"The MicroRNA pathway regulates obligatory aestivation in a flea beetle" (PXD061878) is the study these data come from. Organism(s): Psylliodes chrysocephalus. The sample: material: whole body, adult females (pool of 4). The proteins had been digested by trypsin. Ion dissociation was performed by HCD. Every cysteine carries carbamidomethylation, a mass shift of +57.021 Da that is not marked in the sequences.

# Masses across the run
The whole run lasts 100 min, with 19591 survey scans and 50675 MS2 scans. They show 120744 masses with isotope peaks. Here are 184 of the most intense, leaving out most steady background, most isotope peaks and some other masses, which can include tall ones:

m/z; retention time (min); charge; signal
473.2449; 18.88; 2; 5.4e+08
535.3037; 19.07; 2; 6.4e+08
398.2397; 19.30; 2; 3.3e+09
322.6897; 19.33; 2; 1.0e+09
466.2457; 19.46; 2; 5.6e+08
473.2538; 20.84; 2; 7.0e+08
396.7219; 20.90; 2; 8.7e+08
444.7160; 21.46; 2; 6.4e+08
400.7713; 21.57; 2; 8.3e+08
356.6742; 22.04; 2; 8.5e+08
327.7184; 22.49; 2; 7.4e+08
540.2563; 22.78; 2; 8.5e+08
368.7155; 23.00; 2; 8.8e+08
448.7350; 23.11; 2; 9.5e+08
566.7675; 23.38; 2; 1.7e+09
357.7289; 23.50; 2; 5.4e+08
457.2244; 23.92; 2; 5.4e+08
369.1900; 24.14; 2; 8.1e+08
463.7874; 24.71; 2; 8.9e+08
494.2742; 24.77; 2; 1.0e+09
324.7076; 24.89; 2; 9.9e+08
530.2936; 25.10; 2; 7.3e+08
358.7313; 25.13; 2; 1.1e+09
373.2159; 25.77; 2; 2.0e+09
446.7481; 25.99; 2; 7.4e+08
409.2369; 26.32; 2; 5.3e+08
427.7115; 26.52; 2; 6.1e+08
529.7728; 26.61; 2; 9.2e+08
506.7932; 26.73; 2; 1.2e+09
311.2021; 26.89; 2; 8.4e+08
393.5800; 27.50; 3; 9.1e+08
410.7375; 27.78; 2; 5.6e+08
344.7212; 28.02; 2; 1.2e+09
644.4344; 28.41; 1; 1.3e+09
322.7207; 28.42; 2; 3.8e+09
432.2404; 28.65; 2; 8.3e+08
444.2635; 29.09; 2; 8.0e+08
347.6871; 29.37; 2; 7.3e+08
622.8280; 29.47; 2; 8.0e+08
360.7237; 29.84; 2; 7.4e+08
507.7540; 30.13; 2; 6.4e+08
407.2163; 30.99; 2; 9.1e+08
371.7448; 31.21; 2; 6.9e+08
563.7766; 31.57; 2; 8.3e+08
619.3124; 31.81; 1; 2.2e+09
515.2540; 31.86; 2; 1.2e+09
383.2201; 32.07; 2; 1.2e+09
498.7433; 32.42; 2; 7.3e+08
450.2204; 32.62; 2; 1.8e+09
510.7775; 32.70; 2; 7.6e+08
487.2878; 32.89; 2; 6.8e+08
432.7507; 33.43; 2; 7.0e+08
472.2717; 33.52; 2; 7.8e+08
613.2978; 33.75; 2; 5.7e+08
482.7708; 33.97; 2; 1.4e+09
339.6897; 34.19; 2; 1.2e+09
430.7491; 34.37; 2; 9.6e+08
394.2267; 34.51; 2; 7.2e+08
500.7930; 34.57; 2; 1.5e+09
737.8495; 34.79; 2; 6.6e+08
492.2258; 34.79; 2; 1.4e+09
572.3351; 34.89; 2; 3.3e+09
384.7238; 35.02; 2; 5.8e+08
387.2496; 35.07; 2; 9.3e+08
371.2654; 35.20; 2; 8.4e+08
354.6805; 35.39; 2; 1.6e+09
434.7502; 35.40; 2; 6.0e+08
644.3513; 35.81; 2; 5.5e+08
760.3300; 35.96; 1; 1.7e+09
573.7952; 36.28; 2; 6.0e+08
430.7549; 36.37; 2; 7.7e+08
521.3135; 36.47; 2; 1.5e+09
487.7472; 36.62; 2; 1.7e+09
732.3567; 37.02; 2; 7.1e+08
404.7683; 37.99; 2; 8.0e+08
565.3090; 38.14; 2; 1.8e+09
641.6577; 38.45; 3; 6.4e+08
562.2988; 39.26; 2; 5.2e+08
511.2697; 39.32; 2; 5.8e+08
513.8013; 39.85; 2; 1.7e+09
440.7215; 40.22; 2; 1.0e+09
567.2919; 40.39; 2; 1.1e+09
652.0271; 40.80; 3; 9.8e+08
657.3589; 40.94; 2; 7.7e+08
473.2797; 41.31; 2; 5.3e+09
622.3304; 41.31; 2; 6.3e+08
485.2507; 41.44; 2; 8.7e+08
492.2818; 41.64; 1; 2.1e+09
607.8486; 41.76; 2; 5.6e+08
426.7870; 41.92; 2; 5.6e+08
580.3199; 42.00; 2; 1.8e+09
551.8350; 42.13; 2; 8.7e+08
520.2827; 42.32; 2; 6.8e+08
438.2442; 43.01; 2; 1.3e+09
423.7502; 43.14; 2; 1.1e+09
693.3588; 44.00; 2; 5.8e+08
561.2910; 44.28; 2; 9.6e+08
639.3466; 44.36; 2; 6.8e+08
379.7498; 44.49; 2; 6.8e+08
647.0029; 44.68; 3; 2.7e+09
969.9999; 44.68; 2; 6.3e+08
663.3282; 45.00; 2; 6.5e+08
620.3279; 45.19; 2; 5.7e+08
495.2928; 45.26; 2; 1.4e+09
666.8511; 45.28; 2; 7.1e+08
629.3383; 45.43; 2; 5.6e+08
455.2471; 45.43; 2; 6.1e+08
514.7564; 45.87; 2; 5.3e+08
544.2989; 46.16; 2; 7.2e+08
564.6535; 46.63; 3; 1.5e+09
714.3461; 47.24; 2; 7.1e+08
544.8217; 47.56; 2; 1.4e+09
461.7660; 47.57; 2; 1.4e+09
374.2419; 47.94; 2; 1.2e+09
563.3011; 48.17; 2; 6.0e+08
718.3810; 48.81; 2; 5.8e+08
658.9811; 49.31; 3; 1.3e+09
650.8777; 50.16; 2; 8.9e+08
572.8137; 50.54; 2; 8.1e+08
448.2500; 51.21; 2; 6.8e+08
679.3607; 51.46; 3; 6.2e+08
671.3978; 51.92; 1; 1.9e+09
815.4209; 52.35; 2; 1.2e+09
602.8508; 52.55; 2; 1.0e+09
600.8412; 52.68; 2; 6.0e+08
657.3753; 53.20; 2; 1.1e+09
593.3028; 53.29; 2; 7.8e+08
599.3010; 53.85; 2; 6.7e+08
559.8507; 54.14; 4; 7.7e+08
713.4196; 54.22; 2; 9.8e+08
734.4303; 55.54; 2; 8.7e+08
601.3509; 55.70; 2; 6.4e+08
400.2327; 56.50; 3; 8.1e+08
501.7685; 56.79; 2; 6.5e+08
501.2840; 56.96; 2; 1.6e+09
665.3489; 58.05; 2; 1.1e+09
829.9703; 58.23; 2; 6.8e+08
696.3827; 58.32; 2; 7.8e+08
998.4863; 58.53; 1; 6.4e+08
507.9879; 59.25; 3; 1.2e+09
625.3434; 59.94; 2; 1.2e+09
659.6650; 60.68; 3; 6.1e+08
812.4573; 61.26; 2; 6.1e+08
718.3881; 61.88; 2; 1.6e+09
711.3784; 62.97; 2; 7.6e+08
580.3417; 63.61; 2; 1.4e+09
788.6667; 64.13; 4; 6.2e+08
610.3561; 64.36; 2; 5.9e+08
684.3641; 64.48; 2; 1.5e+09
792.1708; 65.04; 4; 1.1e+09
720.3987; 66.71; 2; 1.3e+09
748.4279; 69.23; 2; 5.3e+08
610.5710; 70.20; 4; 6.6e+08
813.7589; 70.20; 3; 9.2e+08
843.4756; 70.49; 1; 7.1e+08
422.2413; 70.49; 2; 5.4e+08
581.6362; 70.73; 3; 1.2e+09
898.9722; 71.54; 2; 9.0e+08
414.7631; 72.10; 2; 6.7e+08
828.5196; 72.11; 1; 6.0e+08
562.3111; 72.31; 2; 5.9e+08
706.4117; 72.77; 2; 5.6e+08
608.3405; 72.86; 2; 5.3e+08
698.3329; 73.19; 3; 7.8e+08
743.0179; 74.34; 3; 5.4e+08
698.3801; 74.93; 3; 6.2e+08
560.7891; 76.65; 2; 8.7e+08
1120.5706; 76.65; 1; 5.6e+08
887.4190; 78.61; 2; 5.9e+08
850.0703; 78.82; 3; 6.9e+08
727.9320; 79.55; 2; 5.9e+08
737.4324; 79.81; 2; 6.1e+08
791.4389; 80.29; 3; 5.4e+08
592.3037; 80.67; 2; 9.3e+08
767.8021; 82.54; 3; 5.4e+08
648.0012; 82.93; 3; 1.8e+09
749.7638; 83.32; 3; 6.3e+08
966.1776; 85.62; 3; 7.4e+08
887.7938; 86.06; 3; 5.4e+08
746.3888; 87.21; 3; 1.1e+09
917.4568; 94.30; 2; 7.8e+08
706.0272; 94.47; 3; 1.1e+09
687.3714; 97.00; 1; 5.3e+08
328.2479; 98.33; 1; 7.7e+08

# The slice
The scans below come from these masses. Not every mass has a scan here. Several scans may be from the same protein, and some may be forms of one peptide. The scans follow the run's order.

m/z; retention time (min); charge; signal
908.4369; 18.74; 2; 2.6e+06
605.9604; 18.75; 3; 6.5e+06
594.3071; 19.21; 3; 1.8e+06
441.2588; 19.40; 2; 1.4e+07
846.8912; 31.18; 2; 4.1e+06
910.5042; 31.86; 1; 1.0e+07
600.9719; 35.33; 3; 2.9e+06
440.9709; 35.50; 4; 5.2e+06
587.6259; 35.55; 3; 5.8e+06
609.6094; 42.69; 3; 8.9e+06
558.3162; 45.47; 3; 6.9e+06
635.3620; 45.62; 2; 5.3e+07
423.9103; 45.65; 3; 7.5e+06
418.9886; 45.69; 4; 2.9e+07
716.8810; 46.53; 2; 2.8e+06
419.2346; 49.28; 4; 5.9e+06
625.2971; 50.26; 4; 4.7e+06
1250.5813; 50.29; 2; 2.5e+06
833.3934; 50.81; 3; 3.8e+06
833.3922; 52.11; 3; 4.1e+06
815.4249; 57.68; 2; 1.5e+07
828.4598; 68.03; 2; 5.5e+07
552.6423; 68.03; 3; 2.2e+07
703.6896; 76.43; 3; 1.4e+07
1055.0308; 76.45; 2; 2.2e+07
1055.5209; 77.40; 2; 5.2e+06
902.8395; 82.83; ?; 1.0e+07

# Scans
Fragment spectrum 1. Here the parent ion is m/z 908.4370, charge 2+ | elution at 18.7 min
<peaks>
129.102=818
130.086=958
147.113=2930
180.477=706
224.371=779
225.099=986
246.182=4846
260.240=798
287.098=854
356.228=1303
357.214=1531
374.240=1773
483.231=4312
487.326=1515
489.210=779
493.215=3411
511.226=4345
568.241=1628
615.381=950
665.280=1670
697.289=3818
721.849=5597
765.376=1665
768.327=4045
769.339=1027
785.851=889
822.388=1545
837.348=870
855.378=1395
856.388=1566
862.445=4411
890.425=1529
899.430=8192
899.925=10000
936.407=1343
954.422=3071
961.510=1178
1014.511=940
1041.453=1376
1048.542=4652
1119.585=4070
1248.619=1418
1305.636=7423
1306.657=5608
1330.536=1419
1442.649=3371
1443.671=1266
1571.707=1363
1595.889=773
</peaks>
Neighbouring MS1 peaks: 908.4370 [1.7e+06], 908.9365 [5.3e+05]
Sequence: ATNSHGEASVSCQLQVK (confident)
Protein: Titin (PSYICH_LOCUS13344, A0A9P0D1M7)
Ions assigned: 899.925 is parent-NH3^2; 899.430 is parent-H2O^2; 1305.636 is y12; 721.849 is y13^2; 246.182 is y2; 1048.542 is y9; 862.445 is y7; 511.226 is b5; 483.231 is a5; 1119.585 is y10; 768.327 is b8; 697.289 is b7; 493.215 is b5-H2O; 1442.649 is b14; 954.422 is b10; 147.113 is y1; 374.240 is y3; 665.280 is b13^2; 765.376 is y14^2; 568.241 is b6; 822.388 is y15^2; 357.214 is y3-NH3; 487.326 is y4; 1248.619 is y11; 1041.453 is b11; 936.407 is b10-H2O; 356.228 is y3-H2O; 961.510 is y8; 225.099 is int(SH); 130.086 is y1-NH3; 615.381 is y5; 785.851 is b15^2; 837.348 is b9-H2O; 129.102 is y1-H2O; 489.210 is int(SCQL)

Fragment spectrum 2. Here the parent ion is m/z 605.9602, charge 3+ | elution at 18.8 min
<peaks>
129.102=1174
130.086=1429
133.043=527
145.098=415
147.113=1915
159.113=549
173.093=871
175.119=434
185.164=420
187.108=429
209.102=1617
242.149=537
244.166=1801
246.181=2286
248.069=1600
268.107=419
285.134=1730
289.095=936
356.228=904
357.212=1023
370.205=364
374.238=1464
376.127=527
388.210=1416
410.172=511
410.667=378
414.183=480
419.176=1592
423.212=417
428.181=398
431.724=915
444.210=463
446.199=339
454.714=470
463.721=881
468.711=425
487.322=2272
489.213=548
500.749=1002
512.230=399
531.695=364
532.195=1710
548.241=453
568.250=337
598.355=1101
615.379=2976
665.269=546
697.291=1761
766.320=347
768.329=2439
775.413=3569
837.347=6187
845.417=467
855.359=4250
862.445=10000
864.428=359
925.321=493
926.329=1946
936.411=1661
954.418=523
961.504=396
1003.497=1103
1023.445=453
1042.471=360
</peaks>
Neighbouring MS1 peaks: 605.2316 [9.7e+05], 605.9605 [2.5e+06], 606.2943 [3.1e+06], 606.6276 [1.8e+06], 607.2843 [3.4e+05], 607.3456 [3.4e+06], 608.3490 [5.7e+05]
The same neutral mass as scan 1, in a different charge state and at about the same time. Shared peaks include that scan's b13^2, y1, y2, y3, y4, y5, y7 and y8.
Sequence: ATNSHGEASVSCQLQVK (confident)
Protein: Titin (PSYICH_LOCUS13344, A0A9P0D1M7)
Ions assigned: 862.445 is y7; 837.347 is b9-H2O; 855.359 is b9; 775.413 is y6; 615.379 is y5; 768.329 is b8; 246.181 is y2; 487.322 is y4; 147.113 is y1; 244.166 is y4^2; 697.291 is b7; 936.411 is b10-H2O; 248.069 is int(SC); 419.176 is b9-H2O^2; 374.238 is y3; 130.086 is y1-NH3; 388.210 is y6^2; 129.102 is y1-H2O; 598.355 is y5-NH3; 357.212 is y3-NH3; 289.095 is int(CQ); 431.724 is y7^2; 356.228 is y3-H2O; 173.093 is b2; 159.113 is int(SV-CO); 489.213 is int(SCQL); 665.269 is b13^2; 242.149 is int(QL); 133.043 is Imm-C(cam); 376.127 is int(SCQ); 954.418 is b10; 845.417 is y7-NH3; 1023.445 is b11-H2O; 187.108 is int(SV); 468.711 is b10-H2O^2; 423.212 is y7-NH3^2; 145.098 is a2; 512.230 is b11-H2O^2; 428.181 is b9^2; 961.504 is y8; 370.205 is int(QLQ); 568.250 is b6

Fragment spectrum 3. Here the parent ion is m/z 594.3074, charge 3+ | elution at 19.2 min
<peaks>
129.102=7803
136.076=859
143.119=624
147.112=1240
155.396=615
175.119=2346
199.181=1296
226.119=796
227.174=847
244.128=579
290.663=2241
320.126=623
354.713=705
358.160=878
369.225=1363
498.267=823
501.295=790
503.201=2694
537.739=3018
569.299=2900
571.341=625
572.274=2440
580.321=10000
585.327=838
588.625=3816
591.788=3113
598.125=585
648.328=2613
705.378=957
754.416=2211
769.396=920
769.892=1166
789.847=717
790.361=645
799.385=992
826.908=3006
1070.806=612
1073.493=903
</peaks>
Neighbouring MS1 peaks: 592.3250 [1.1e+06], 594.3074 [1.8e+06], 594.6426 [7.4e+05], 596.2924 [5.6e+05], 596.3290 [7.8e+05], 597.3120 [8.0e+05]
Sequence: KDEILSEEEKPNPPR (confident)
Protein: Titin (PSYICH_LOCUS13344, A0A9P0D1M7)
Ions assigned: 580.321 is y5; 588.625 is parent-NH3^3; 591.788 is y10^2; 826.908 is y14^2; 648.328 is y11^2; 175.119 is y1; 290.663 is y5^2; 369.225 is y3; 199.181 is int(IL-CO); 769.892 is y13^2 isotope; 769.396 is y13^2; 1073.493 is b9; 358.160 is int(DEI); 227.174 is int(IL); 226.119 is b2-H2O; 354.713 is y6^2; 244.128 is b2

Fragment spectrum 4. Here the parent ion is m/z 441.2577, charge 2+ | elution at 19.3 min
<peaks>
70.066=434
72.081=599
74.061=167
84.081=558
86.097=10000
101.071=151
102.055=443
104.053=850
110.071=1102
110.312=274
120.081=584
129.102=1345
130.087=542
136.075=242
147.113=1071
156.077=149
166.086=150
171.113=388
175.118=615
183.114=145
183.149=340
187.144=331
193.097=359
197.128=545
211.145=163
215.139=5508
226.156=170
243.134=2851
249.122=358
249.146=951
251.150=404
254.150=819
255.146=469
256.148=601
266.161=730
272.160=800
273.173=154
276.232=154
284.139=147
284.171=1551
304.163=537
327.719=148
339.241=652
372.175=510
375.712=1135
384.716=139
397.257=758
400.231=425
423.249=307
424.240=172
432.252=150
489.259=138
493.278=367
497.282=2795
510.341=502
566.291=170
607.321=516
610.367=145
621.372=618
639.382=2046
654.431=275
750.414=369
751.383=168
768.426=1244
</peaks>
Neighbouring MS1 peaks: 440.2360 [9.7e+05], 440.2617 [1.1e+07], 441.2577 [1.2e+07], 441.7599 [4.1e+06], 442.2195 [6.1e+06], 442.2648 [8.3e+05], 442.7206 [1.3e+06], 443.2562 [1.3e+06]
Sequence: LEELLHK (confident)
Protein: Titin (PSYICH_LOCUS13344, A0A9P0D1M7)
Ions assigned: 86.097 is Imm-L/I; 215.139 is a2; 243.134 is b2; 639.382 is y5; 284.171 is y2; 129.102 is y1-H2O; 768.426 is y6; 375.712 is y6-H2O^2; 110.071 is Imm-H; 147.113 is y1; 397.257 is y3; 266.161 is y2-H2O; 621.372 is y5-H2O; 84.081 is Imm-K-NH3; 130.087 is y1-NH3; 372.175 is b3; 510.341 is y4; 102.055 is Imm-E; 251.150 is int(LH); 750.414 is y6-H2O; 493.278 is int(ELLH); 432.252 is parent-H2O^2; 384.716 is y6^2

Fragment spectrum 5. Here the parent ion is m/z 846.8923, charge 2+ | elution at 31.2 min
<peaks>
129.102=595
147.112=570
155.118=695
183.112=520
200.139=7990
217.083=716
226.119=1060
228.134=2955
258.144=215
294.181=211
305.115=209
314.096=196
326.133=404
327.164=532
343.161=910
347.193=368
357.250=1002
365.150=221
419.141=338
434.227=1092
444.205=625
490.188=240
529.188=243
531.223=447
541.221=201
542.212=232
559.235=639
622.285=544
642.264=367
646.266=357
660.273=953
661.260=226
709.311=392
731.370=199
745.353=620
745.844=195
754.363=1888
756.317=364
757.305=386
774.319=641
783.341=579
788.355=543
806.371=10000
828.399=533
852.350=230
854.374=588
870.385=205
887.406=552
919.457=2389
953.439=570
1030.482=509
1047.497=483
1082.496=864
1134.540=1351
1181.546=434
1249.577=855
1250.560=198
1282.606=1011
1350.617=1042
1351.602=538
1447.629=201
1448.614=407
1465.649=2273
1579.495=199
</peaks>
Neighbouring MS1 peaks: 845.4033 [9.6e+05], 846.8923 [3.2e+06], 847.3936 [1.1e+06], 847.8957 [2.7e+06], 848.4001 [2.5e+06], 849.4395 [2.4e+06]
Sequence: NIDTDSQLPSGMSAEK (confident)
Protein: Titin (PSYICH_LOCUS13344, A0A9P0D1M7)
Ions assigned: 806.371 is y8; 200.139 is a2; 228.134 is b2; 919.457 is y9; 1465.649 is y14; 1134.540 is y11; 434.227 is y4; 1350.617 is y13; 343.161 is b3; 1249.577 is y12; 217.083 is int(DT); 774.319 is b7; 559.235 is b5; 444.205 is b4; 129.102 is y1-H2O; 147.112 is y1; 887.406 is b8; 622.285 is y6; 788.355 is y8-H2O; 1030.482 is y10-NH3; 1047.497 is y10; 531.223 is int(PSGMSA); 1448.614 is y14-NH3; 326.133 is b3-NH3; 709.311 is y7; 757.305 is b7-NH3; 347.193 is y3; 756.317 is b7-H2O; 646.266 is b6; 419.141 is int(DTDS); 542.212 is b5-NH3; 258.144 is y2-H2O; 870.385 is b8-NH3; 541.221 is b5-H2O; 1447.629 is y14-H2O

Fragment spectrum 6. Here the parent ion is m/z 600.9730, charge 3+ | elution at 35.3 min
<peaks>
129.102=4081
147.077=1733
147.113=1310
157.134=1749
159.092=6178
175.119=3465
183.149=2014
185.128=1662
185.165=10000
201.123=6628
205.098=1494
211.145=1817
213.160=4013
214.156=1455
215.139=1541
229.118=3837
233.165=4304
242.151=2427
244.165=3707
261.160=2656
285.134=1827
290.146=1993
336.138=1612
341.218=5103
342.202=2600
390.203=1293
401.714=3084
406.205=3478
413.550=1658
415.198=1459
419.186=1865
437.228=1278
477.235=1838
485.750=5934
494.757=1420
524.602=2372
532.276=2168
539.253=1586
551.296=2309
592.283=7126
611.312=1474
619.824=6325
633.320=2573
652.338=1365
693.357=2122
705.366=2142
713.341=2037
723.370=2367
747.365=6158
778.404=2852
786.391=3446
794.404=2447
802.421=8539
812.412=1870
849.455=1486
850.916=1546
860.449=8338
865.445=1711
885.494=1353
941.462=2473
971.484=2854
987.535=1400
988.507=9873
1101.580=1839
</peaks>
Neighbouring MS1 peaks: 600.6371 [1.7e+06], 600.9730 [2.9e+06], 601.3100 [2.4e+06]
Sequence: VEWFHNGKPLWSGSR via the M+1 peak (confident)
Protein: Titin (PSYICH_LOCUS13344, A0A9P0D1M7)
Ions assigned: 802.421 is y7; 592.283 is y5; 201.123 is a2; 619.824 is y11^2; 159.092 is Imm-W; 229.118 is b2; 406.205 is y4; 175.119 is y1; 786.391 is y13^2; 401.714 is y7^2; 524.602 is y13^3; 551.296 is y10^2; 705.366 is y6; 693.357 is y12^2; 1101.580 is y10; 850.916 is y14^2; 611.312 is y11-NH3^2; 415.198 is b3; 987.535 is y9; 437.228 is int(HNGK)

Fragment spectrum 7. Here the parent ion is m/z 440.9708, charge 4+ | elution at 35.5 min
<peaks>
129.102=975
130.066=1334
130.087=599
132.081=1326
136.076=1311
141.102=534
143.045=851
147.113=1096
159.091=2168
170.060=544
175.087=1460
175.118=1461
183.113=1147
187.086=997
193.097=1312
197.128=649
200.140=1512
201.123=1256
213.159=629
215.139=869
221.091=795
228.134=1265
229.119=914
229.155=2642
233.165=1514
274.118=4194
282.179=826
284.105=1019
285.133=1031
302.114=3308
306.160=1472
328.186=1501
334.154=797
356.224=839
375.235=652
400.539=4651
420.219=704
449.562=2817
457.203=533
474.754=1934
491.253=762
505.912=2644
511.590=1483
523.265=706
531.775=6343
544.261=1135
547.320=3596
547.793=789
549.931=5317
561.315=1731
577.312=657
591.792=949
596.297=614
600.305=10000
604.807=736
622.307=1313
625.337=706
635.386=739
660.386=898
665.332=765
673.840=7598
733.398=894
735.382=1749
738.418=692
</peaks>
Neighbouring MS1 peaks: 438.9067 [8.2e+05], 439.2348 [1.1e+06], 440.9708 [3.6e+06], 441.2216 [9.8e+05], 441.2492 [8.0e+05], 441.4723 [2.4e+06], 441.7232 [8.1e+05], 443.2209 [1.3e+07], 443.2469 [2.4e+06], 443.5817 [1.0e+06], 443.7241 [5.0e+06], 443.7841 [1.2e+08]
Sequence: IDWFHNGRPFATGSR (confident)
Protein: Titin (PSYICH_LOCUS13344, A0A9P0D1M7)
Ions assigned: 600.305 is y11^2; 673.840 is y12^2; 531.775 is y10^2; 549.931 is y14^3; 400.539 is y11^3; 274.118 is int(DW-CO); 302.114 is int(DW); 449.562 is y12^3; 159.091 is Imm-W; 474.754 is y9^2; 735.382 is y7; 511.590 is y13^3; 306.160 is int(WF-CO); 175.118 is y1; 201.123 is a2; 544.261 is b4-H2O; 285.133 is int(FH); 591.792 is y11-NH3^2; 229.119 is b2; 334.154 is int(WF); 665.332 is y12-NH3^2; 491.253 is y5; 523.265 is y10-NH3^2; 420.219 is y4

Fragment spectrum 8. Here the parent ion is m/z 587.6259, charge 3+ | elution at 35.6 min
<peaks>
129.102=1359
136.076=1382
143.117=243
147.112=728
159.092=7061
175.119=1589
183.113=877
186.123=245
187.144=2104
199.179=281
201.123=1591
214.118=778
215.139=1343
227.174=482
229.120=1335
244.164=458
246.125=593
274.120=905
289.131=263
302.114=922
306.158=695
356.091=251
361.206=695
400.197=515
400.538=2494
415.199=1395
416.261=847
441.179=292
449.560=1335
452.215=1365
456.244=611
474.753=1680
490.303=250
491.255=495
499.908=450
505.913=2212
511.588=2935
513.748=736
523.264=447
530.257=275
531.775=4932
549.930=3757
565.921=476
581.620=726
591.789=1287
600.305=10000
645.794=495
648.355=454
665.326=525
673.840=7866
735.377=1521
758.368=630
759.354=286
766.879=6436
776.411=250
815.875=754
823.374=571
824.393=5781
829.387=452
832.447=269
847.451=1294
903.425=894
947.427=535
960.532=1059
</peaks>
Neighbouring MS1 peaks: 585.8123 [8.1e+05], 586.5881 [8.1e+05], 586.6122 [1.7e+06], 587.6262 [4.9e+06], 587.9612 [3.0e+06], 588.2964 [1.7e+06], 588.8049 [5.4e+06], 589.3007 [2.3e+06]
Same neutral mass as scan 7, in a different charge state and at about the same time. Shared peaks include scan 7's y7, y9^2, y10^2, y11^2, y12^2, y12^3, y13^3 and y14^3.
Sequence: IDWFHNGRPFATGSR (confident)
Protein: Titin (PSYICH_LOCUS13344, A0A9P0D1M7)
Ions assigned: 600.305 is y11^2; 673.840 is y12^2; 159.092 is Imm-W; 766.879 is y13^2; 824.393 is y14^2; 531.775 is y10^2; 549.930 is y14^3; 511.588 is y13^3; 474.753 is y9^2; 201.123 is a2; 175.119 is y1; 735.377 is y7; 415.199 is b3; 229.120 is b2; 449.560 is y12^3; 591.789 is y11-NH3^2; 302.114 is int(DW); 274.120 is int(DW-CO); 815.875 is y14-NH3^2; 513.748 is b8^2; 581.620 is parent-H2O^3; 758.368 is y13-NH3^2; 665.326 is y12-NH3^2; 491.255 is y5; 523.264 is y10-NH3^2

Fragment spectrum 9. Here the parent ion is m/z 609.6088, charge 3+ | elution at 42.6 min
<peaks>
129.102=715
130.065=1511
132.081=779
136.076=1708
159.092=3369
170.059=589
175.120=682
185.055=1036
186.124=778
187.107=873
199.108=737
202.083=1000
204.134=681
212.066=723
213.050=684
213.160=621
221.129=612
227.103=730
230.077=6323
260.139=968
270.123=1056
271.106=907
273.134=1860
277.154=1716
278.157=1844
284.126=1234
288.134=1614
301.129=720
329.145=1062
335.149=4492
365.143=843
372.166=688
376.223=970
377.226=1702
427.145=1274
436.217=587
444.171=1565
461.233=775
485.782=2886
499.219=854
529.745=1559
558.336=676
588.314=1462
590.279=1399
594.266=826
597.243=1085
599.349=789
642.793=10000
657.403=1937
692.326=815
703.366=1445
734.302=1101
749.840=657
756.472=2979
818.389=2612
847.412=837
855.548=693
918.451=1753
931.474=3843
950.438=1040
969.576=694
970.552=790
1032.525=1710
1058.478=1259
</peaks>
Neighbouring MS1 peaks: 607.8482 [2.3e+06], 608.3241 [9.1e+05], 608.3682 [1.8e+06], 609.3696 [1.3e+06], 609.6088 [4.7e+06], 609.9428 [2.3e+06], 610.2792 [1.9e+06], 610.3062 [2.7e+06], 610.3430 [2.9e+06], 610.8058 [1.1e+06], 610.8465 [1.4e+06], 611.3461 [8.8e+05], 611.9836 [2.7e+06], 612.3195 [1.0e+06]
Sequence: DNVDVPEGGPIHFDCR (confident)
Protein: Titin (PSYICH_LOCUS13344, A0A9P0D1M7)
Ions assigned: 642.793 is y11^2; 230.077 is b2; 335.149 is y2; 444.171 is b4; 529.745 is y9^2; 427.145 is b4-NH3; 1058.478 is y9; 284.126 is int(PEG); 734.302 is y5; 597.243 is y4; 329.145 is b3; 202.083 is a2; 594.266 is y10^2; 692.326 is y12^2; 212.066 is b2-H2O; 213.050 is b2-NH3; 175.120 is y1; 749.840 is y13^2

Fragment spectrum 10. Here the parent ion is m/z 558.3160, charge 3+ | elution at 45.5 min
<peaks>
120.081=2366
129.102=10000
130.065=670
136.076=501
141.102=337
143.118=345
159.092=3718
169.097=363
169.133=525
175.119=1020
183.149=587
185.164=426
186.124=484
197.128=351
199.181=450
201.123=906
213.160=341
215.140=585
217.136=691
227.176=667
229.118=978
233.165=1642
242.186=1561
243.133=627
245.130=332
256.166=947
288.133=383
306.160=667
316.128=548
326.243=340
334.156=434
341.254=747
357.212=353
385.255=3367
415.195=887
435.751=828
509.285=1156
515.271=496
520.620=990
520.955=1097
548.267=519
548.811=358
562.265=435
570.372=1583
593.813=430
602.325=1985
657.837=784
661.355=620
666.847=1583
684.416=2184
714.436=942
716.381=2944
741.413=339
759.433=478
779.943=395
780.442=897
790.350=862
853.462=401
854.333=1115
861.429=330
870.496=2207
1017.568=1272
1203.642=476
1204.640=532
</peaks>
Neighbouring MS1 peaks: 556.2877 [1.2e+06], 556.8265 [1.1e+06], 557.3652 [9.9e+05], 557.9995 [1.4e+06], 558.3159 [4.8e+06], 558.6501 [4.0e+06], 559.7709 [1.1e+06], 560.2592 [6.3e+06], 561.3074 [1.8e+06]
Sequence: LKVEWFWNGKPLR (confident)
Protein: Titin (PSYICH_LOCUS13344, A0A9P0D1M7)
Ions assigned: 159.092 is Imm-W; 385.255 is y3; 716.381 is y11^2; 120.081 is Imm-F; 870.496 is y7; 684.416 is y6; 602.325 is y9^2; 570.372 is y5; 666.847 is y10^2; 242.186 is b2; 1017.568 is y8; 509.285 is y8^2; 520.955 is y12^3 isotope; 175.119 is y1; 520.620 is y12^3; 229.118 is int(VE); 201.123 is int(VE-CO); 415.195 is int(VEW); 435.751 is y7^2; 657.837 is y10-H2O^2; 341.254 is b3; 306.160 is int(WF-CO); 316.128 is int(EW); 1204.640 is y9 isotope; 186.124 is int(GK); 1203.642 is y9; 562.265 is int(VEWF); 334.156 is int(WF); 593.813 is y9-NH3^2; 853.462 is y7-NH3; 288.133 is int(EW-CO); 357.212 is int(KVE)

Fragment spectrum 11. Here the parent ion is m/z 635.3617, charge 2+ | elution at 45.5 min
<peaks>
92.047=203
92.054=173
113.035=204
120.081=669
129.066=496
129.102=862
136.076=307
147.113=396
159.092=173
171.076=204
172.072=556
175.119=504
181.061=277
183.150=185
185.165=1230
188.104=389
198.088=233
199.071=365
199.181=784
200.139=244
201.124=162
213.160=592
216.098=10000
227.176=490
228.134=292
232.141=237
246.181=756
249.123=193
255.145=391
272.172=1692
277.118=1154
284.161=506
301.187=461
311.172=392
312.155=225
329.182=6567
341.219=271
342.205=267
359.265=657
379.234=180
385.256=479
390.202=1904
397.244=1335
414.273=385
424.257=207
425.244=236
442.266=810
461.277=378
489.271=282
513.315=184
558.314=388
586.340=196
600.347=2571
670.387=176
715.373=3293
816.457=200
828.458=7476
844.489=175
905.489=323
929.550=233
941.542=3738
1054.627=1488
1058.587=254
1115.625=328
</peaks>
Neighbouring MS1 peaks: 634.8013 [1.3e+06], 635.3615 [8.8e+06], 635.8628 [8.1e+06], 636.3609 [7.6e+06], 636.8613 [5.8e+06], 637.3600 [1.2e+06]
Sequence: TNLILDSQLPR (confident)
Protein: Titin (PSYICH_LOCUS13344, A0A9P0D1M7)
Ions assigned: 216.098 is b2; 828.458 is y7; 329.182 is b3; 941.542 is y8; 715.373 is y6; 600.347 is y5; 272.172 is y2; 1054.627 is y9; 442.266 is b4; 199.181 is int(LI-CO); 175.119 is y1; 227.176 is int(LI); 385.256 is y3; 301.187 is a3; 311.172 is b3-H2O; 255.145 is y2-NH3; 188.104 is a2; 414.273 is a4; 199.071 is b2-NH3; 228.134 is int(NL); 341.219 is int(NLI); 342.205 is int(ILD); 200.139 is int(NL-CO); 198.088 is b2-H2O; 312.155 is b3-NH3; 424.257 is b4-H2O; 513.315 is y4

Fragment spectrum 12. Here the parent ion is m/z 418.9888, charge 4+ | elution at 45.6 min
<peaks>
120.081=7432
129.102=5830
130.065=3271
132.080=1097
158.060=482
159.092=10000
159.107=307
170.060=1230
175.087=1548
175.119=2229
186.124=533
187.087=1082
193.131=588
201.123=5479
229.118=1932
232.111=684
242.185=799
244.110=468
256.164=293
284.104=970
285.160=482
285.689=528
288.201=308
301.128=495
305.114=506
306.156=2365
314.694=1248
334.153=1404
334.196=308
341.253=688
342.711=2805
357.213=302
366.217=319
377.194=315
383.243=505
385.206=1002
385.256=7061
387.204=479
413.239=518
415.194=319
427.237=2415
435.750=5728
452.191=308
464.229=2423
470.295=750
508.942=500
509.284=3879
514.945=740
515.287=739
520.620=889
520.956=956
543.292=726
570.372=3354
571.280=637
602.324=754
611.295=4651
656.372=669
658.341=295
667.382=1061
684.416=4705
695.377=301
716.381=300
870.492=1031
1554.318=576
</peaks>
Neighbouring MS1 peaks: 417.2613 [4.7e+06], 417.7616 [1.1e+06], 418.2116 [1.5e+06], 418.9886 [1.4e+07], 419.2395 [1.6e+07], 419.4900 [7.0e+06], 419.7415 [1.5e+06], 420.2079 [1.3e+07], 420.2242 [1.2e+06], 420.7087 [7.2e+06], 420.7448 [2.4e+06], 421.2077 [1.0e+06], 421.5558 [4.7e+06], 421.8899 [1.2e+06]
The same neutral mass as scan 10, in a different charge state and at about the same time. The peaks in common include scan 10's y5, y6, y7, y7^2, y8^2, y9^2, y11^2 and y12^3.
Sequence: LKVEWFWNGKPLR (confident)
Protein: Titin (PSYICH_LOCUS13344, A0A9P0D1M7)
Ions assigned: 159.092 is Imm-W; 120.081 is Imm-F; 385.256 is y3; 435.750 is y7^2; 201.123 is int(VE-CO); 684.416 is y6; 509.284 is y8^2; 570.372 is y5; 342.711 is y6^2; 427.237 is y7-NH3^2; 175.119 is y1; 229.118 is int(VE); 334.153 is int(WF); 667.382 is y6-NH3; 870.492 is y7; 520.956 is y12^3 isotope; 520.620 is y12^3; 242.185 is b2; 602.324 is y9^2; 470.295 is b4; 543.292 is int(KVEW); 341.253 is b3; 656.372 is b5; 193.131 is y3^2; 186.124 is int(GK); 285.689 is y5^2; 301.128 is int(WN); 415.194 is int(VEW); 288.201 is y2; 334.196 is y6-NH3^2; 357.213 is int(KVE); 716.381 is y11^2

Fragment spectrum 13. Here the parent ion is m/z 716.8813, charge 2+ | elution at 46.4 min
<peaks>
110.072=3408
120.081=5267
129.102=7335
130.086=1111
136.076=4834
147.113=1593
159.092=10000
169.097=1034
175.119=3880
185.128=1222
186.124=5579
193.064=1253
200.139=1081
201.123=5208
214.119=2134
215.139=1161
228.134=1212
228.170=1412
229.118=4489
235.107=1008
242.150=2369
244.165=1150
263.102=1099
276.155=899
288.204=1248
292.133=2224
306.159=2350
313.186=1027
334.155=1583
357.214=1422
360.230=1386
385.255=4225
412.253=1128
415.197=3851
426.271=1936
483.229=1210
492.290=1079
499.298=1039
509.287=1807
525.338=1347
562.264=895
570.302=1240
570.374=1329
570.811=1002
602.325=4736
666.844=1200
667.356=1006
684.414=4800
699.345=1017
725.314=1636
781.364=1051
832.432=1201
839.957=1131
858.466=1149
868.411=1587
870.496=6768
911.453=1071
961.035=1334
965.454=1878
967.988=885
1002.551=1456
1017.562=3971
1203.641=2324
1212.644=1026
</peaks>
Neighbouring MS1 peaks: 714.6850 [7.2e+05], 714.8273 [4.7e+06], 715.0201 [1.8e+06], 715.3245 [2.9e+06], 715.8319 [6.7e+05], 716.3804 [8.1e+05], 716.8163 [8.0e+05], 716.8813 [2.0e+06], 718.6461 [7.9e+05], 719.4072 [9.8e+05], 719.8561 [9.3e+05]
Sequence: VEWFWNGKPLR via the M+1 peak (confident)
Protein: Titin (PSYICH_LOCUS13344, A0A9P0D1M7)
Ions assigned: 159.092 is Imm-W; 870.496 is y7; 186.124 is int(GK); 120.081 is Imm-F; 201.123 is a2; 684.414 is y6; 602.325 is y9^2; 229.118 is b2; 385.255 is y3; 1017.562 is y8; 175.119 is y1; 415.197 is b3; 306.159 is int(WF-CO); 1203.641 is y9; 509.287 is y8^2; 334.155 is int(WF); 570.374 is y5; 288.204 is y2; 666.844 is y10^2; 562.264 is b4

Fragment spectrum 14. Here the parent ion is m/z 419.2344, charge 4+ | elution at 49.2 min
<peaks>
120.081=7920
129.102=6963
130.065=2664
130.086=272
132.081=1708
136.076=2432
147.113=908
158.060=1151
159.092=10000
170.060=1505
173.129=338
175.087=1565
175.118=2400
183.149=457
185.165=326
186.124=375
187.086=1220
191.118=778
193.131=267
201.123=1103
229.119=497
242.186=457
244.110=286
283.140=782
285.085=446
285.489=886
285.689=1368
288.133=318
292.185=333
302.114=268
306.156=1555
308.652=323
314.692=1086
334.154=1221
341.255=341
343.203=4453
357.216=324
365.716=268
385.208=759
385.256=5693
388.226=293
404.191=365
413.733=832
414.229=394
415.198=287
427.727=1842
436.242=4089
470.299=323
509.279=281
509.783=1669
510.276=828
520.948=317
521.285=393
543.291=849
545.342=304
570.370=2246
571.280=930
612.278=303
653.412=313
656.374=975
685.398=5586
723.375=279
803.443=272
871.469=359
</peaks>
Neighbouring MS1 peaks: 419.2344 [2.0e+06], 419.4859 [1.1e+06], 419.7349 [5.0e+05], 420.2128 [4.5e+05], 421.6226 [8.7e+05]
Against scan 10, the neutral mass is about 0.98 Da heavier. Shared peaks include scan 10's b2, b3, y1, y3 and y5. Shifted by that mass, divided by the ion's charge: scan 10's y6 to 685.398, y7 to 871.469, y7^2 to 436.242, y12^3 to 520.948.
Sequence: LKVEWFWN[+0.9840]GKPLR (confident)
Protein: Titin (PSYICH_LOCUS13344, A0A9P0D1M7)
Ions assigned: 159.092 is Imm-W; 120.081 is Imm-F; 385.256 is y3; 685.398 is y6; 343.203 is y6^2; 436.242 is y7^2; 175.118 is y1; 570.370 is y5; 427.727 is y7-NH3^2; 285.689 is y5^2; 334.154 is int(WF); 201.123 is int(VE-CO); 656.374 is b5; 543.291 is int(KVEW); 229.119 is int(VE); 242.186 is b2; 521.285 is y12^3 isotope; 186.124 is int(GK); 871.469 is y7; 341.255 is b3; 470.299 is b4; 520.948 is y12^3; 415.198 is int(VEW); 803.443 is b6; 302.114 is int(WN[+0.9840]); 193.131 is y3^2

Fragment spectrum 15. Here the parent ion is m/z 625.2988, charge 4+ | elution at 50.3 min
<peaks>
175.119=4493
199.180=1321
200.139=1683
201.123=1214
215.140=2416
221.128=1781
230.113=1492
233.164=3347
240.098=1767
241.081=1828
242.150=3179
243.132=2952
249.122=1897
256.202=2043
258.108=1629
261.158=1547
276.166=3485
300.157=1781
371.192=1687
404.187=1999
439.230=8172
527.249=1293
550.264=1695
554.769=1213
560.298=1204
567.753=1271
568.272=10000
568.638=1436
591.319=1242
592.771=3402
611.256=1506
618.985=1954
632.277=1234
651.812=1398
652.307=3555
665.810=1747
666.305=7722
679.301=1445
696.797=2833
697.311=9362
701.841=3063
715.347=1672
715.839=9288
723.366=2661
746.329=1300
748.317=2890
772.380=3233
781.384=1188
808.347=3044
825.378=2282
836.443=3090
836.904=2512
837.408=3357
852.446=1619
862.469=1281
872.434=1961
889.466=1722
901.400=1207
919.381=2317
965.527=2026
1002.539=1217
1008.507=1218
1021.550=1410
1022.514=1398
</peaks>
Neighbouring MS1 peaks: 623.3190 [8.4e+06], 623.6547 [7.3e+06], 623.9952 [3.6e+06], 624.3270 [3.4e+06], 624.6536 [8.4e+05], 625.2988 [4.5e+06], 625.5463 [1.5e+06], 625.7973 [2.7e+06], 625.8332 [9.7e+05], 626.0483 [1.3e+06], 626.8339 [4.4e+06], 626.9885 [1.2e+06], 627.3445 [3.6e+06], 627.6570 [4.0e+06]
Sequence: FITQIESSTVEESEAVHFECR (fairly confident)
Protein: Titin (PSYICH_LOCUS13344, A0A9P0D1M7)
Ions assigned: 175.119 is y1; 233.164 is a2; 748.317 is y5; 696.797 is y11^2; 261.158 is b2; 611.256 is y4; 746.329 is y12^2; 567.753 is y9^2; 632.277 is y10^2; 901.400 is y7-NH3

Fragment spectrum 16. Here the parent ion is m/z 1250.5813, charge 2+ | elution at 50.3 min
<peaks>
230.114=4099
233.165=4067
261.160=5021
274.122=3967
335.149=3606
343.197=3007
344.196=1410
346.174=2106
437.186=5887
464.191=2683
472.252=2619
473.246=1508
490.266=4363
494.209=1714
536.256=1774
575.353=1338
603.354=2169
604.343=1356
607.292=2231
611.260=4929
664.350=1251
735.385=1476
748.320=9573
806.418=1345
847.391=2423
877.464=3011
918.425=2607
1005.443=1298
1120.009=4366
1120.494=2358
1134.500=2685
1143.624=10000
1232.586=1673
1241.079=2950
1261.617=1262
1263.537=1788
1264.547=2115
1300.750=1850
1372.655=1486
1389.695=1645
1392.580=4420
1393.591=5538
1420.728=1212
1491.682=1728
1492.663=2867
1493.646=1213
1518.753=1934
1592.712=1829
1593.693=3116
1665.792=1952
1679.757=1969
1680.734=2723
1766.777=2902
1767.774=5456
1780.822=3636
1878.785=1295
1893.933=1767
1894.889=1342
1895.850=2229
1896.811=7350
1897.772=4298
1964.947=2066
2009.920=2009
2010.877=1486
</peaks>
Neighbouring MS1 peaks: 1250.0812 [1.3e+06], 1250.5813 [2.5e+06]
Sequence: FITQIESSTVEESEAVHFECR via the M+2 peak (confident)
Protein: Titin (PSYICH_LOCUS13344, A0A9P0D1M7)
Ions assigned: 748.320 is y5; 1393.591 is y11 isotope; 1767.774 is y15 isotope; 261.160 is b2; 611.260 is y4; 1392.580 is y11; 490.266 is b4; 233.165 is a2; 335.149 is y2; 343.197 is int(ITQ); 1241.079 is parent-NH3^2; 1766.777 is y15; 1134.500 is y9; 464.191 is y3; 472.252 is b4-H2O; 918.425 is y7; 847.391 is y6; 603.354 is b5; 1264.547 is y10 isotope; 1679.757 is y14; 1592.712 is y13; 1263.537 is y10; 1491.682 is y12; 473.246 is b4-NH3; 344.196 is b3-H2O; 575.353 is a5; 1878.785 is y16-NH3

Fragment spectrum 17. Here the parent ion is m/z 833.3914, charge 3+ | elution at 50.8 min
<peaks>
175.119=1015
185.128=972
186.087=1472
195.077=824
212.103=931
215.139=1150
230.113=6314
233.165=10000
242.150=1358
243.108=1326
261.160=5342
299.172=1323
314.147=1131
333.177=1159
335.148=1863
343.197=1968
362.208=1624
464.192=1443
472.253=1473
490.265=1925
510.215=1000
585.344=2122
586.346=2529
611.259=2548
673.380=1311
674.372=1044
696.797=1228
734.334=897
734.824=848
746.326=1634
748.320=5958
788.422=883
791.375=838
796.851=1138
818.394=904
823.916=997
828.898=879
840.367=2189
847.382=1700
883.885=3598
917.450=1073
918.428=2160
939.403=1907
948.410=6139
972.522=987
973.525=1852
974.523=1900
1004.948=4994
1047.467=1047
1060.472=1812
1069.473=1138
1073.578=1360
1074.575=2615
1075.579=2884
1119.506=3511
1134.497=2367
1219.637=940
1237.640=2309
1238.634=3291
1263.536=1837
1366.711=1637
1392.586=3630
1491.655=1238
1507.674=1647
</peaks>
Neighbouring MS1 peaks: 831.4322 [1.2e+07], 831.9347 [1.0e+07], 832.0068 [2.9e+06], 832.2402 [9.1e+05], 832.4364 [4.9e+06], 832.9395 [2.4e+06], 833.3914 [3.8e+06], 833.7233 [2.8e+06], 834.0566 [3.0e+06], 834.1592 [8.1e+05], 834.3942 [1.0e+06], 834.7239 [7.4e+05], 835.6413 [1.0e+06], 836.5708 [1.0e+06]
The same neutral mass as scan 15, in a different charge state. Recurring here: scan 15's b2, y1, y4, y5, y11^2 and y12^2.
Sequence: FITQIESSTVEESEAVHFECR (confident)
Protein: Titin (PSYICH_LOCUS13344, A0A9P0D1M7)
Ions assigned: 233.165 is a2; 230.113 is int(TQ); 948.410 is y16^2; 748.320 is y5; 261.160 is b2; 1004.948 is y17^2; 1392.586 is y11; 883.885 is y15^2; 1119.506 is y19^2; 611.259 is y4; 1134.497 is y9; 840.367 is y14^2; 918.428 is y7; 585.344 is b5-H2O; 343.197 is int(ITQ); 490.265 is b4; 939.403 is y16-H2O^2; 335.148 is y2; 1263.536 is y10; 1060.472 is y18-NH3^2; 847.382 is y6; 746.326 is y12^2; 362.208 is b3; 472.253 is b4-H2O; 464.192 is y3; 242.150 is int(QI); 1491.655 is y12; 696.797 is y11^2; 215.139 is int(IT); 796.851 is y13^2; 1047.467 is y8; 175.119 is y1; 212.103 is int(TQ-H2O)

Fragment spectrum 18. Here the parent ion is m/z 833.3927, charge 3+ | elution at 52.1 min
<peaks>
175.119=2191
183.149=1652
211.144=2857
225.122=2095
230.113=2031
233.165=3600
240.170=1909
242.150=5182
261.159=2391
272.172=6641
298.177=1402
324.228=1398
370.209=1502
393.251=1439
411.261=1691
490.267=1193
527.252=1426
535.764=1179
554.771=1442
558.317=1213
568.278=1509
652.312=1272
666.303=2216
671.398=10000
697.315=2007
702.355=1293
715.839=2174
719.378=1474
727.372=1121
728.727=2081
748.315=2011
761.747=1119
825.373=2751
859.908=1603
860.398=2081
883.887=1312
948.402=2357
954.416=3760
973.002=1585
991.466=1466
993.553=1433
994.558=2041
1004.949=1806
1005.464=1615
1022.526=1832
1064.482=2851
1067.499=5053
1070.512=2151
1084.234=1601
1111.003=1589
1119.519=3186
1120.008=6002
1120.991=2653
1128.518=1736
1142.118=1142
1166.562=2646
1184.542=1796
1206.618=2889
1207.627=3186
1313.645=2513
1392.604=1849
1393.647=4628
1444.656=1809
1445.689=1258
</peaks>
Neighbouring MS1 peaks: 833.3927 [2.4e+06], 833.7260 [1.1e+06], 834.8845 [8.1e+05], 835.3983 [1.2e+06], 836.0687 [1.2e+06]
Same precursor as scan 17. The peaks in common include scan 17's b2, b4, y1, y5, y15^2, y16^2 and y17^2.
Sequence: FITQIESSTVEESEAVHFECR (fairly confident)
Protein: Titin (PSYICH_LOCUS13344, A0A9P0D1M7)
Ions assigned: 233.165 is a2; 261.159 is b2; 948.402 is y16^2; 175.119 is y1; 748.315 is y5; 1004.949 is y17^2; 883.887 is y15^2; 490.267 is b4

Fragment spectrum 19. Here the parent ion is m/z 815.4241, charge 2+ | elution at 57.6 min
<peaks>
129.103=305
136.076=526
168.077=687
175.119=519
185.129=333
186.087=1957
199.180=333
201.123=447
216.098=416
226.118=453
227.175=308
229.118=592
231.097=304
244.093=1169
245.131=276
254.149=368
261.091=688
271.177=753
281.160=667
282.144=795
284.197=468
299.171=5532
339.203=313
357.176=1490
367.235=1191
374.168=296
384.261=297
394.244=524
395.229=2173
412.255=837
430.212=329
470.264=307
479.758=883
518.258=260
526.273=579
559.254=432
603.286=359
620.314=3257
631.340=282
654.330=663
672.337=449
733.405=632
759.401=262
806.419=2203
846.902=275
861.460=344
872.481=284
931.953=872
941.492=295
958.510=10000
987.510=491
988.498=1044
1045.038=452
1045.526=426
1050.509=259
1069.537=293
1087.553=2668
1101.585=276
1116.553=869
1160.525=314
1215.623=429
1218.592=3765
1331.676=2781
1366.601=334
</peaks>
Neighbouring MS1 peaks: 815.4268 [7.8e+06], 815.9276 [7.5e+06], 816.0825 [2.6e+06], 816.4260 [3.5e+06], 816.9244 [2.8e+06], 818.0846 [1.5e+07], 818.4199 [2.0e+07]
Sequence: QGIIMEPQLPSNFR (confident)
Protein: Titin (PSYICH_LOCUS13344, A0A9P0D1M7)
Ions assigned: 958.510 is y8; 299.171 is b3; 1218.592 is y10; 620.314 is y5; 1331.676 is y11; 1087.553 is y9; 806.419 is parent-H2O^2; 395.229 is b4-NH3; 186.087 is b2; 479.758 is y8^2; 412.255 is b4; 282.144 is b3-NH3; 271.177 is a3; 261.091 is int(ME); 168.077 is b2-H2O; 281.160 is b3-H2O; 654.330 is b6-H2O; 733.405 is y6; 526.273 is b5-NH3; 394.244 is b4-H2O; 175.119 is y1; 284.197 is int(GII); 226.118 is int(PQ); 672.337 is b6; 603.286 is y5-NH3; 861.460 is y7; 199.180 is int(II-CO); 339.203 is int(PQL); 227.175 is int(II); 384.261 is a4; 941.492 is y8-NH3; 1069.537 is y9-H2O; 245.131 is int(IM)

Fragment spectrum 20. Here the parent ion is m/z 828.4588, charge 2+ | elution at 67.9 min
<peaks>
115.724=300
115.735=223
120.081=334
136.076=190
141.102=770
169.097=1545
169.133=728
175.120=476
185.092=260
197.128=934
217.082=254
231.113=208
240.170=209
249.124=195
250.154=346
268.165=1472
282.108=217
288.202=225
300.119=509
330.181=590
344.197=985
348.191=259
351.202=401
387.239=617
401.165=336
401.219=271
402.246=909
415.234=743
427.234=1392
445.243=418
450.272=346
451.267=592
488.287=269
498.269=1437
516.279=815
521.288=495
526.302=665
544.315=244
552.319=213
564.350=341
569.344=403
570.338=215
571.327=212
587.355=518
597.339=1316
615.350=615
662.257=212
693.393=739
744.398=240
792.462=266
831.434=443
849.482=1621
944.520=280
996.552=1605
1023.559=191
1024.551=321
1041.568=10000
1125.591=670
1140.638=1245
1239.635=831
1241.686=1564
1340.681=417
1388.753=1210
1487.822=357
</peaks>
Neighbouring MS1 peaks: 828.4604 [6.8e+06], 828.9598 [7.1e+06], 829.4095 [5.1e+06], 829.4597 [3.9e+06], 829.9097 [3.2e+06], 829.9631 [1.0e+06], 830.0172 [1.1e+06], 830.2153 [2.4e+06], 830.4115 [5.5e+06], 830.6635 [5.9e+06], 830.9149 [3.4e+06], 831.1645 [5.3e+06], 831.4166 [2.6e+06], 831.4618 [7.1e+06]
Sequence: APVFTVPLSNIDNLR (confident)
Protein: Titin (PSYICH_LOCUS13344, A0A9P0D1M7)
Ions assigned: 1041.568 is y9; 1241.686 is y11; 169.097 is b2; 268.165 is b3; 498.269 is b5-H2O; 597.339 is b6-H2O; 1140.638 is y10; 1388.753 is y12; 344.197 is int(PVF); 197.128 is int(PV); 402.246 is y3; 516.279 is b5; 141.102 is a2; 415.234 is b4; 169.133 is int(PV-CO); 387.239 is a4; 615.350 is b6; 330.181 is int(VFT-H2O); 587.355 is a6; 521.288 is y9^2; 175.120 is y1; 831.434 is y7; 445.243 is int(PVFT); 1487.822 is y13; 250.154 is b3-H2O; 120.081 is Imm-F; 1024.551 is y9-NH3; 944.520 is y8; 488.287 is a5; 348.191 is int(VFT); 544.315 is int(PVFTV); 744.398 is y6; 288.202 is y2; 240.170 is a3; 231.113 is int(FT-H2O); 249.124 is int(FT); 1023.559 is y9-H2O

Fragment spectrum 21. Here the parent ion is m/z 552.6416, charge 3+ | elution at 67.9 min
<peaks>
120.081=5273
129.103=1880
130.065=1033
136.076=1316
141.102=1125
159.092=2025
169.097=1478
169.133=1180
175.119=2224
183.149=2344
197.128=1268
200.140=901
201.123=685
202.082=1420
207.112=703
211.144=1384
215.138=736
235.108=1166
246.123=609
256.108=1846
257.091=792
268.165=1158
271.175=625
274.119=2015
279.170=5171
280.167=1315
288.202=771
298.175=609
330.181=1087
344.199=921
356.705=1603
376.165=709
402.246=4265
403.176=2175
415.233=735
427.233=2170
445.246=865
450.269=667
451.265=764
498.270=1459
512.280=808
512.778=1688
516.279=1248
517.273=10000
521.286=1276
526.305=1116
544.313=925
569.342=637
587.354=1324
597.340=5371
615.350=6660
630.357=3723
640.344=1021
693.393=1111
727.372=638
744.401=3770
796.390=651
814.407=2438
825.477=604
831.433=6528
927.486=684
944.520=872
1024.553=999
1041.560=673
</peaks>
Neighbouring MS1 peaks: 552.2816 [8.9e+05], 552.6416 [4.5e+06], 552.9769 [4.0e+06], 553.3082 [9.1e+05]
Same neutral mass as scan 20, at another charge and at about the same time. Shared peaks include that scan's y1, y2, y3, y6, y7, y8, y9 and y9^2.
Sequence: APVFTVPLSNIDNLR (confident)
Protein: Titin (PSYICH_LOCUS13344, A0A9P0D1M7)
Ions assigned: 517.273 is y4; 615.350 is b6; 831.433 is y7; 597.340 is b6-H2O; 120.081 is Imm-F; 402.246 is y3; 744.401 is y6; 630.357 is y5; 814.407 is y7-NH3; 183.149 is int(PL-CO); 175.119 is y1; 512.778 is y9-NH3^2; 169.097 is b2; 498.270 is b5-H2O; 202.082 is int(SN); 211.144 is int(PL); 587.354 is a6; 280.167 is int(TVP-H2O); 521.286 is y9^2; 197.128 is int(PV); 516.279 is b5; 169.133 is int(PV-CO); 268.165 is b3; 141.102 is a2; 1024.553 is y9-NH3; 544.313 is int(PVFTV); 344.199 is int(PVF); 944.520 is y8; 445.246 is int(PVFT); 512.280 is y9-H2O^2; 288.202 is y2; 415.233 is b4; 201.123 is int(TV); 927.486 is y8-NH3; 1041.560 is y9; 727.372 is y6-NH3; 271.175 is y2-NH3; 298.175 is int(TVP); 825.477 is b8

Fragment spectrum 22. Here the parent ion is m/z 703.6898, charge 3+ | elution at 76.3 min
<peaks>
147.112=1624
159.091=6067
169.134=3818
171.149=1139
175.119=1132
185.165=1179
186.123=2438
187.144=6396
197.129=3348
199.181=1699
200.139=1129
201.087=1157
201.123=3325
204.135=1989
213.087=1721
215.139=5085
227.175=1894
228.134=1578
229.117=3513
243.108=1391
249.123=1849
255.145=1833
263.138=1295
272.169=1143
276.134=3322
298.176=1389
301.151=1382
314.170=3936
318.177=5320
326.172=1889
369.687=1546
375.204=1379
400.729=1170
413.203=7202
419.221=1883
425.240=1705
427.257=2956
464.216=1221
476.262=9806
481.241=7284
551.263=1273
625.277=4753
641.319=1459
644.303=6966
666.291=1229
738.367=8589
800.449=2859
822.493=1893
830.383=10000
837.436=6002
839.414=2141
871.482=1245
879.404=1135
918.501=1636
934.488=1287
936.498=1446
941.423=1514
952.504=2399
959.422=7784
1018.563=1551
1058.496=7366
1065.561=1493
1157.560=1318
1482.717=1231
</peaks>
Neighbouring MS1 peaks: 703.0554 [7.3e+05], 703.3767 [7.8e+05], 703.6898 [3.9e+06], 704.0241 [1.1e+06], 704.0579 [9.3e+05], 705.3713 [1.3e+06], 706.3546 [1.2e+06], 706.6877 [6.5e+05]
Sequence: LTPVTDPDLVVEWYYNGK (confident)
Protein: Titin (PSYICH_LOCUS13344, A0A9P0D1M7)
Ions assigned: 830.383 is y6; 959.422 is y7; 1058.496 is y8; 481.241 is y4; 413.203 is int(PVTD); 644.303 is y5; 187.144 is a2; 159.091 is Imm-W; 318.177 is y3; 215.139 is b2; 229.117 is int(DL); 197.129 is b2-H2O; 201.123 is int(VT); 427.257 is int(DLVV); 186.123 is y2-H2O; 952.504 is b9; 839.414 is b8; 204.135 is y2; 326.172 is int(PDL); 213.087 is int(DP); 425.240 is int(PDLV); 147.112 is y1; 941.423 is y7-H2O; 298.176 is int(TPV); 301.151 is y3-NH3; 1157.560 is y9; 934.488 is b9-H2O; 1482.717 is y12; 464.216 is y4-NH3

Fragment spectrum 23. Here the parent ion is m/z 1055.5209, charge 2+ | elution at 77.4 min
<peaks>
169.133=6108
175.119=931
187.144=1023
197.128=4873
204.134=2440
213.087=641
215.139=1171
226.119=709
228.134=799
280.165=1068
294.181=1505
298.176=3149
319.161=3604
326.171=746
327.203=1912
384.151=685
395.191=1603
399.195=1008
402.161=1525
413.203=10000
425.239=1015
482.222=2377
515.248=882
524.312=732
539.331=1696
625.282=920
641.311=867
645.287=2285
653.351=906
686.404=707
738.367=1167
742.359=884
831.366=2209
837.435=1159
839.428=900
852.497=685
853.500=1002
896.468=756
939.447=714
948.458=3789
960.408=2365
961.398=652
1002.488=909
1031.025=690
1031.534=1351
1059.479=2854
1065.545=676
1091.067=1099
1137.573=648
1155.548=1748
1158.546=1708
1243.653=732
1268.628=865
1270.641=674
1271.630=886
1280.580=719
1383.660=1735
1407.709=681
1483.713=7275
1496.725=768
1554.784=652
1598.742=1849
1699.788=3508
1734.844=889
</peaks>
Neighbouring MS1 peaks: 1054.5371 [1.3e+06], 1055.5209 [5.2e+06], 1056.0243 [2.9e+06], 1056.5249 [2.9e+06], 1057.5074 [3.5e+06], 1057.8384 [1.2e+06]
Against scan 22, the neutral mass is about 0.98 Da heavier. The peaks in common include that scan's b2 and y2. Moved by the same mass: that scan's y3 to 319.161, y4 to 482.222, y5 to 645.287, y6 to 831.366, y7 to 960.408.
Sequence: LTPVTDPDLVVEWYYN[+0.9840]GK (confident)
Protein: Titin (PSYICH_LOCUS13344, A0A9P0D1M7)
Ions assigned: 413.203 is int(PVTD); 1483.713 is y12; 197.128 is b2-H2O; 948.458 is y16^2; 319.161 is y3; 1699.788 is y14; 298.176 is int(TPV); 1059.479 is y8; 204.134 is y2; 482.222 is y4; 960.408 is y7; 645.287 is y5; 831.366 is y6; 1598.742 is y13; 1158.546 is y9; 294.181 is b3-H2O; 215.139 is b2; 280.165 is int(TPV-H2O); 187.144 is a2; 425.239 is int(PDLV); 625.282 is int(PVTDPD); 653.351 is int(PDLVVE); 1271.630 is y10; 742.359 is y12^2; 326.171 is int(PDL); 524.312 is int(PDLVV); 939.447 is y16-H2O^2; 213.087 is int(DP)

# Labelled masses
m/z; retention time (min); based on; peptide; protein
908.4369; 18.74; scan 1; ATNSHGEASVSCQLQVK; Titin (A0A9P0D1M7)
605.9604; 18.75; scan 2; ATNSHGEASVSCQLQVK; Titin (A0A9P0D1M7)
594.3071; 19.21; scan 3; KDEILSEEEKPNPPR; Titin (A0A9P0D1M7)
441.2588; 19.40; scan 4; LEELLHK; Titin (A0A9P0D1M7)
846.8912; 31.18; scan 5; NIDTDSQLPSGMSAEK; Titin (A0A9P0D1M7)
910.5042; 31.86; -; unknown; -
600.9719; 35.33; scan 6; VEWFHNGKPLWSGSR via the M+1 peak; Titin (A0A9P0D1M7)
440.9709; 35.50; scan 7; IDWFHNGRPFATGSR; Titin (A0A9P0D1M7)
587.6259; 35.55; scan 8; IDWFHNGRPFATGSR; Titin (A0A9P0D1M7)
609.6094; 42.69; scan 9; DNVDVPEGGPIHFDCR; Titin (A0A9P0D1M7)
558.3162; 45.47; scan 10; LKVEWFWNGKPLR; Titin (A0A9P0D1M7)
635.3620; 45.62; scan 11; TNLILDSQLPR; Titin (A0A9P0D1M7)
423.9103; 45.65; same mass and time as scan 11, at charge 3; TNLILDSQLPR; Titin (A0A9P0D1M7)
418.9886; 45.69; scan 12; LKVEWFWNGKPLR; Titin (A0A9P0D1M7)
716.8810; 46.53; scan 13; VEWFWNGKPLR via the M+1 peak; Titin (A0A9P0D1M7)
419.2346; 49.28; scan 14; LKVEWFWN[+0.9840]GKPLR; Titin (A0A9P0D1M7)
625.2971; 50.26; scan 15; FITQIESSTVEESEAVHFECR; Titin (A0A9P0D1M7)
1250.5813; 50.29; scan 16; FITQIESSTVEESEAVHFECR via the M+2 peak; Titin (A0A9P0D1M7)
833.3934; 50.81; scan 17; FITQIESSTVEESEAVHFECR; Titin (A0A9P0D1M7)
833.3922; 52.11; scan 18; FITQIESSTVEESEAVHFECR; Titin (A0A9P0D1M7)
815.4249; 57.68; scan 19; QGIIMEPQLPSNFR; Titin (A0A9P0D1M7)
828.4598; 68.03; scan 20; APVFTVPLSNIDNLR; Titin (A0A9P0D1M7)
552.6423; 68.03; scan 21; APVFTVPLSNIDNLR; Titin (A0A9P0D1M7)
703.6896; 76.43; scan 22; LTPVTDPDLVVEWYYNGK; Titin (A0A9P0D1M7)
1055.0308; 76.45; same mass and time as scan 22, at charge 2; LTPVTDPDLVVEWYYNGK; Titin (A0A9P0D1M7)
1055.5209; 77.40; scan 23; LTPVTDPDLVVEWYYN[+0.9840]GK; Titin (A0A9P0D1M7)
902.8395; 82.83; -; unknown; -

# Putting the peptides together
- Scans 1, 2, 3, 4, 5, 6, 7, 8, 9, 10, 11, 12, 13, 14, 15, 16, 17, 18, 19, 20, 21, 22 and 23: 14 peptides of Titin (PSYICH_LOCUS13344, A0A9P0D1M7). These scans cover residues 3268-3285, 3340-3350, 3381-3395, 3414-3426, 3553-3567, 3596-3612, 3615-3628, 3637-3658, 3665-3680, 3691-3705, 3754-3769 and 3793-3813 of its 4818 residues.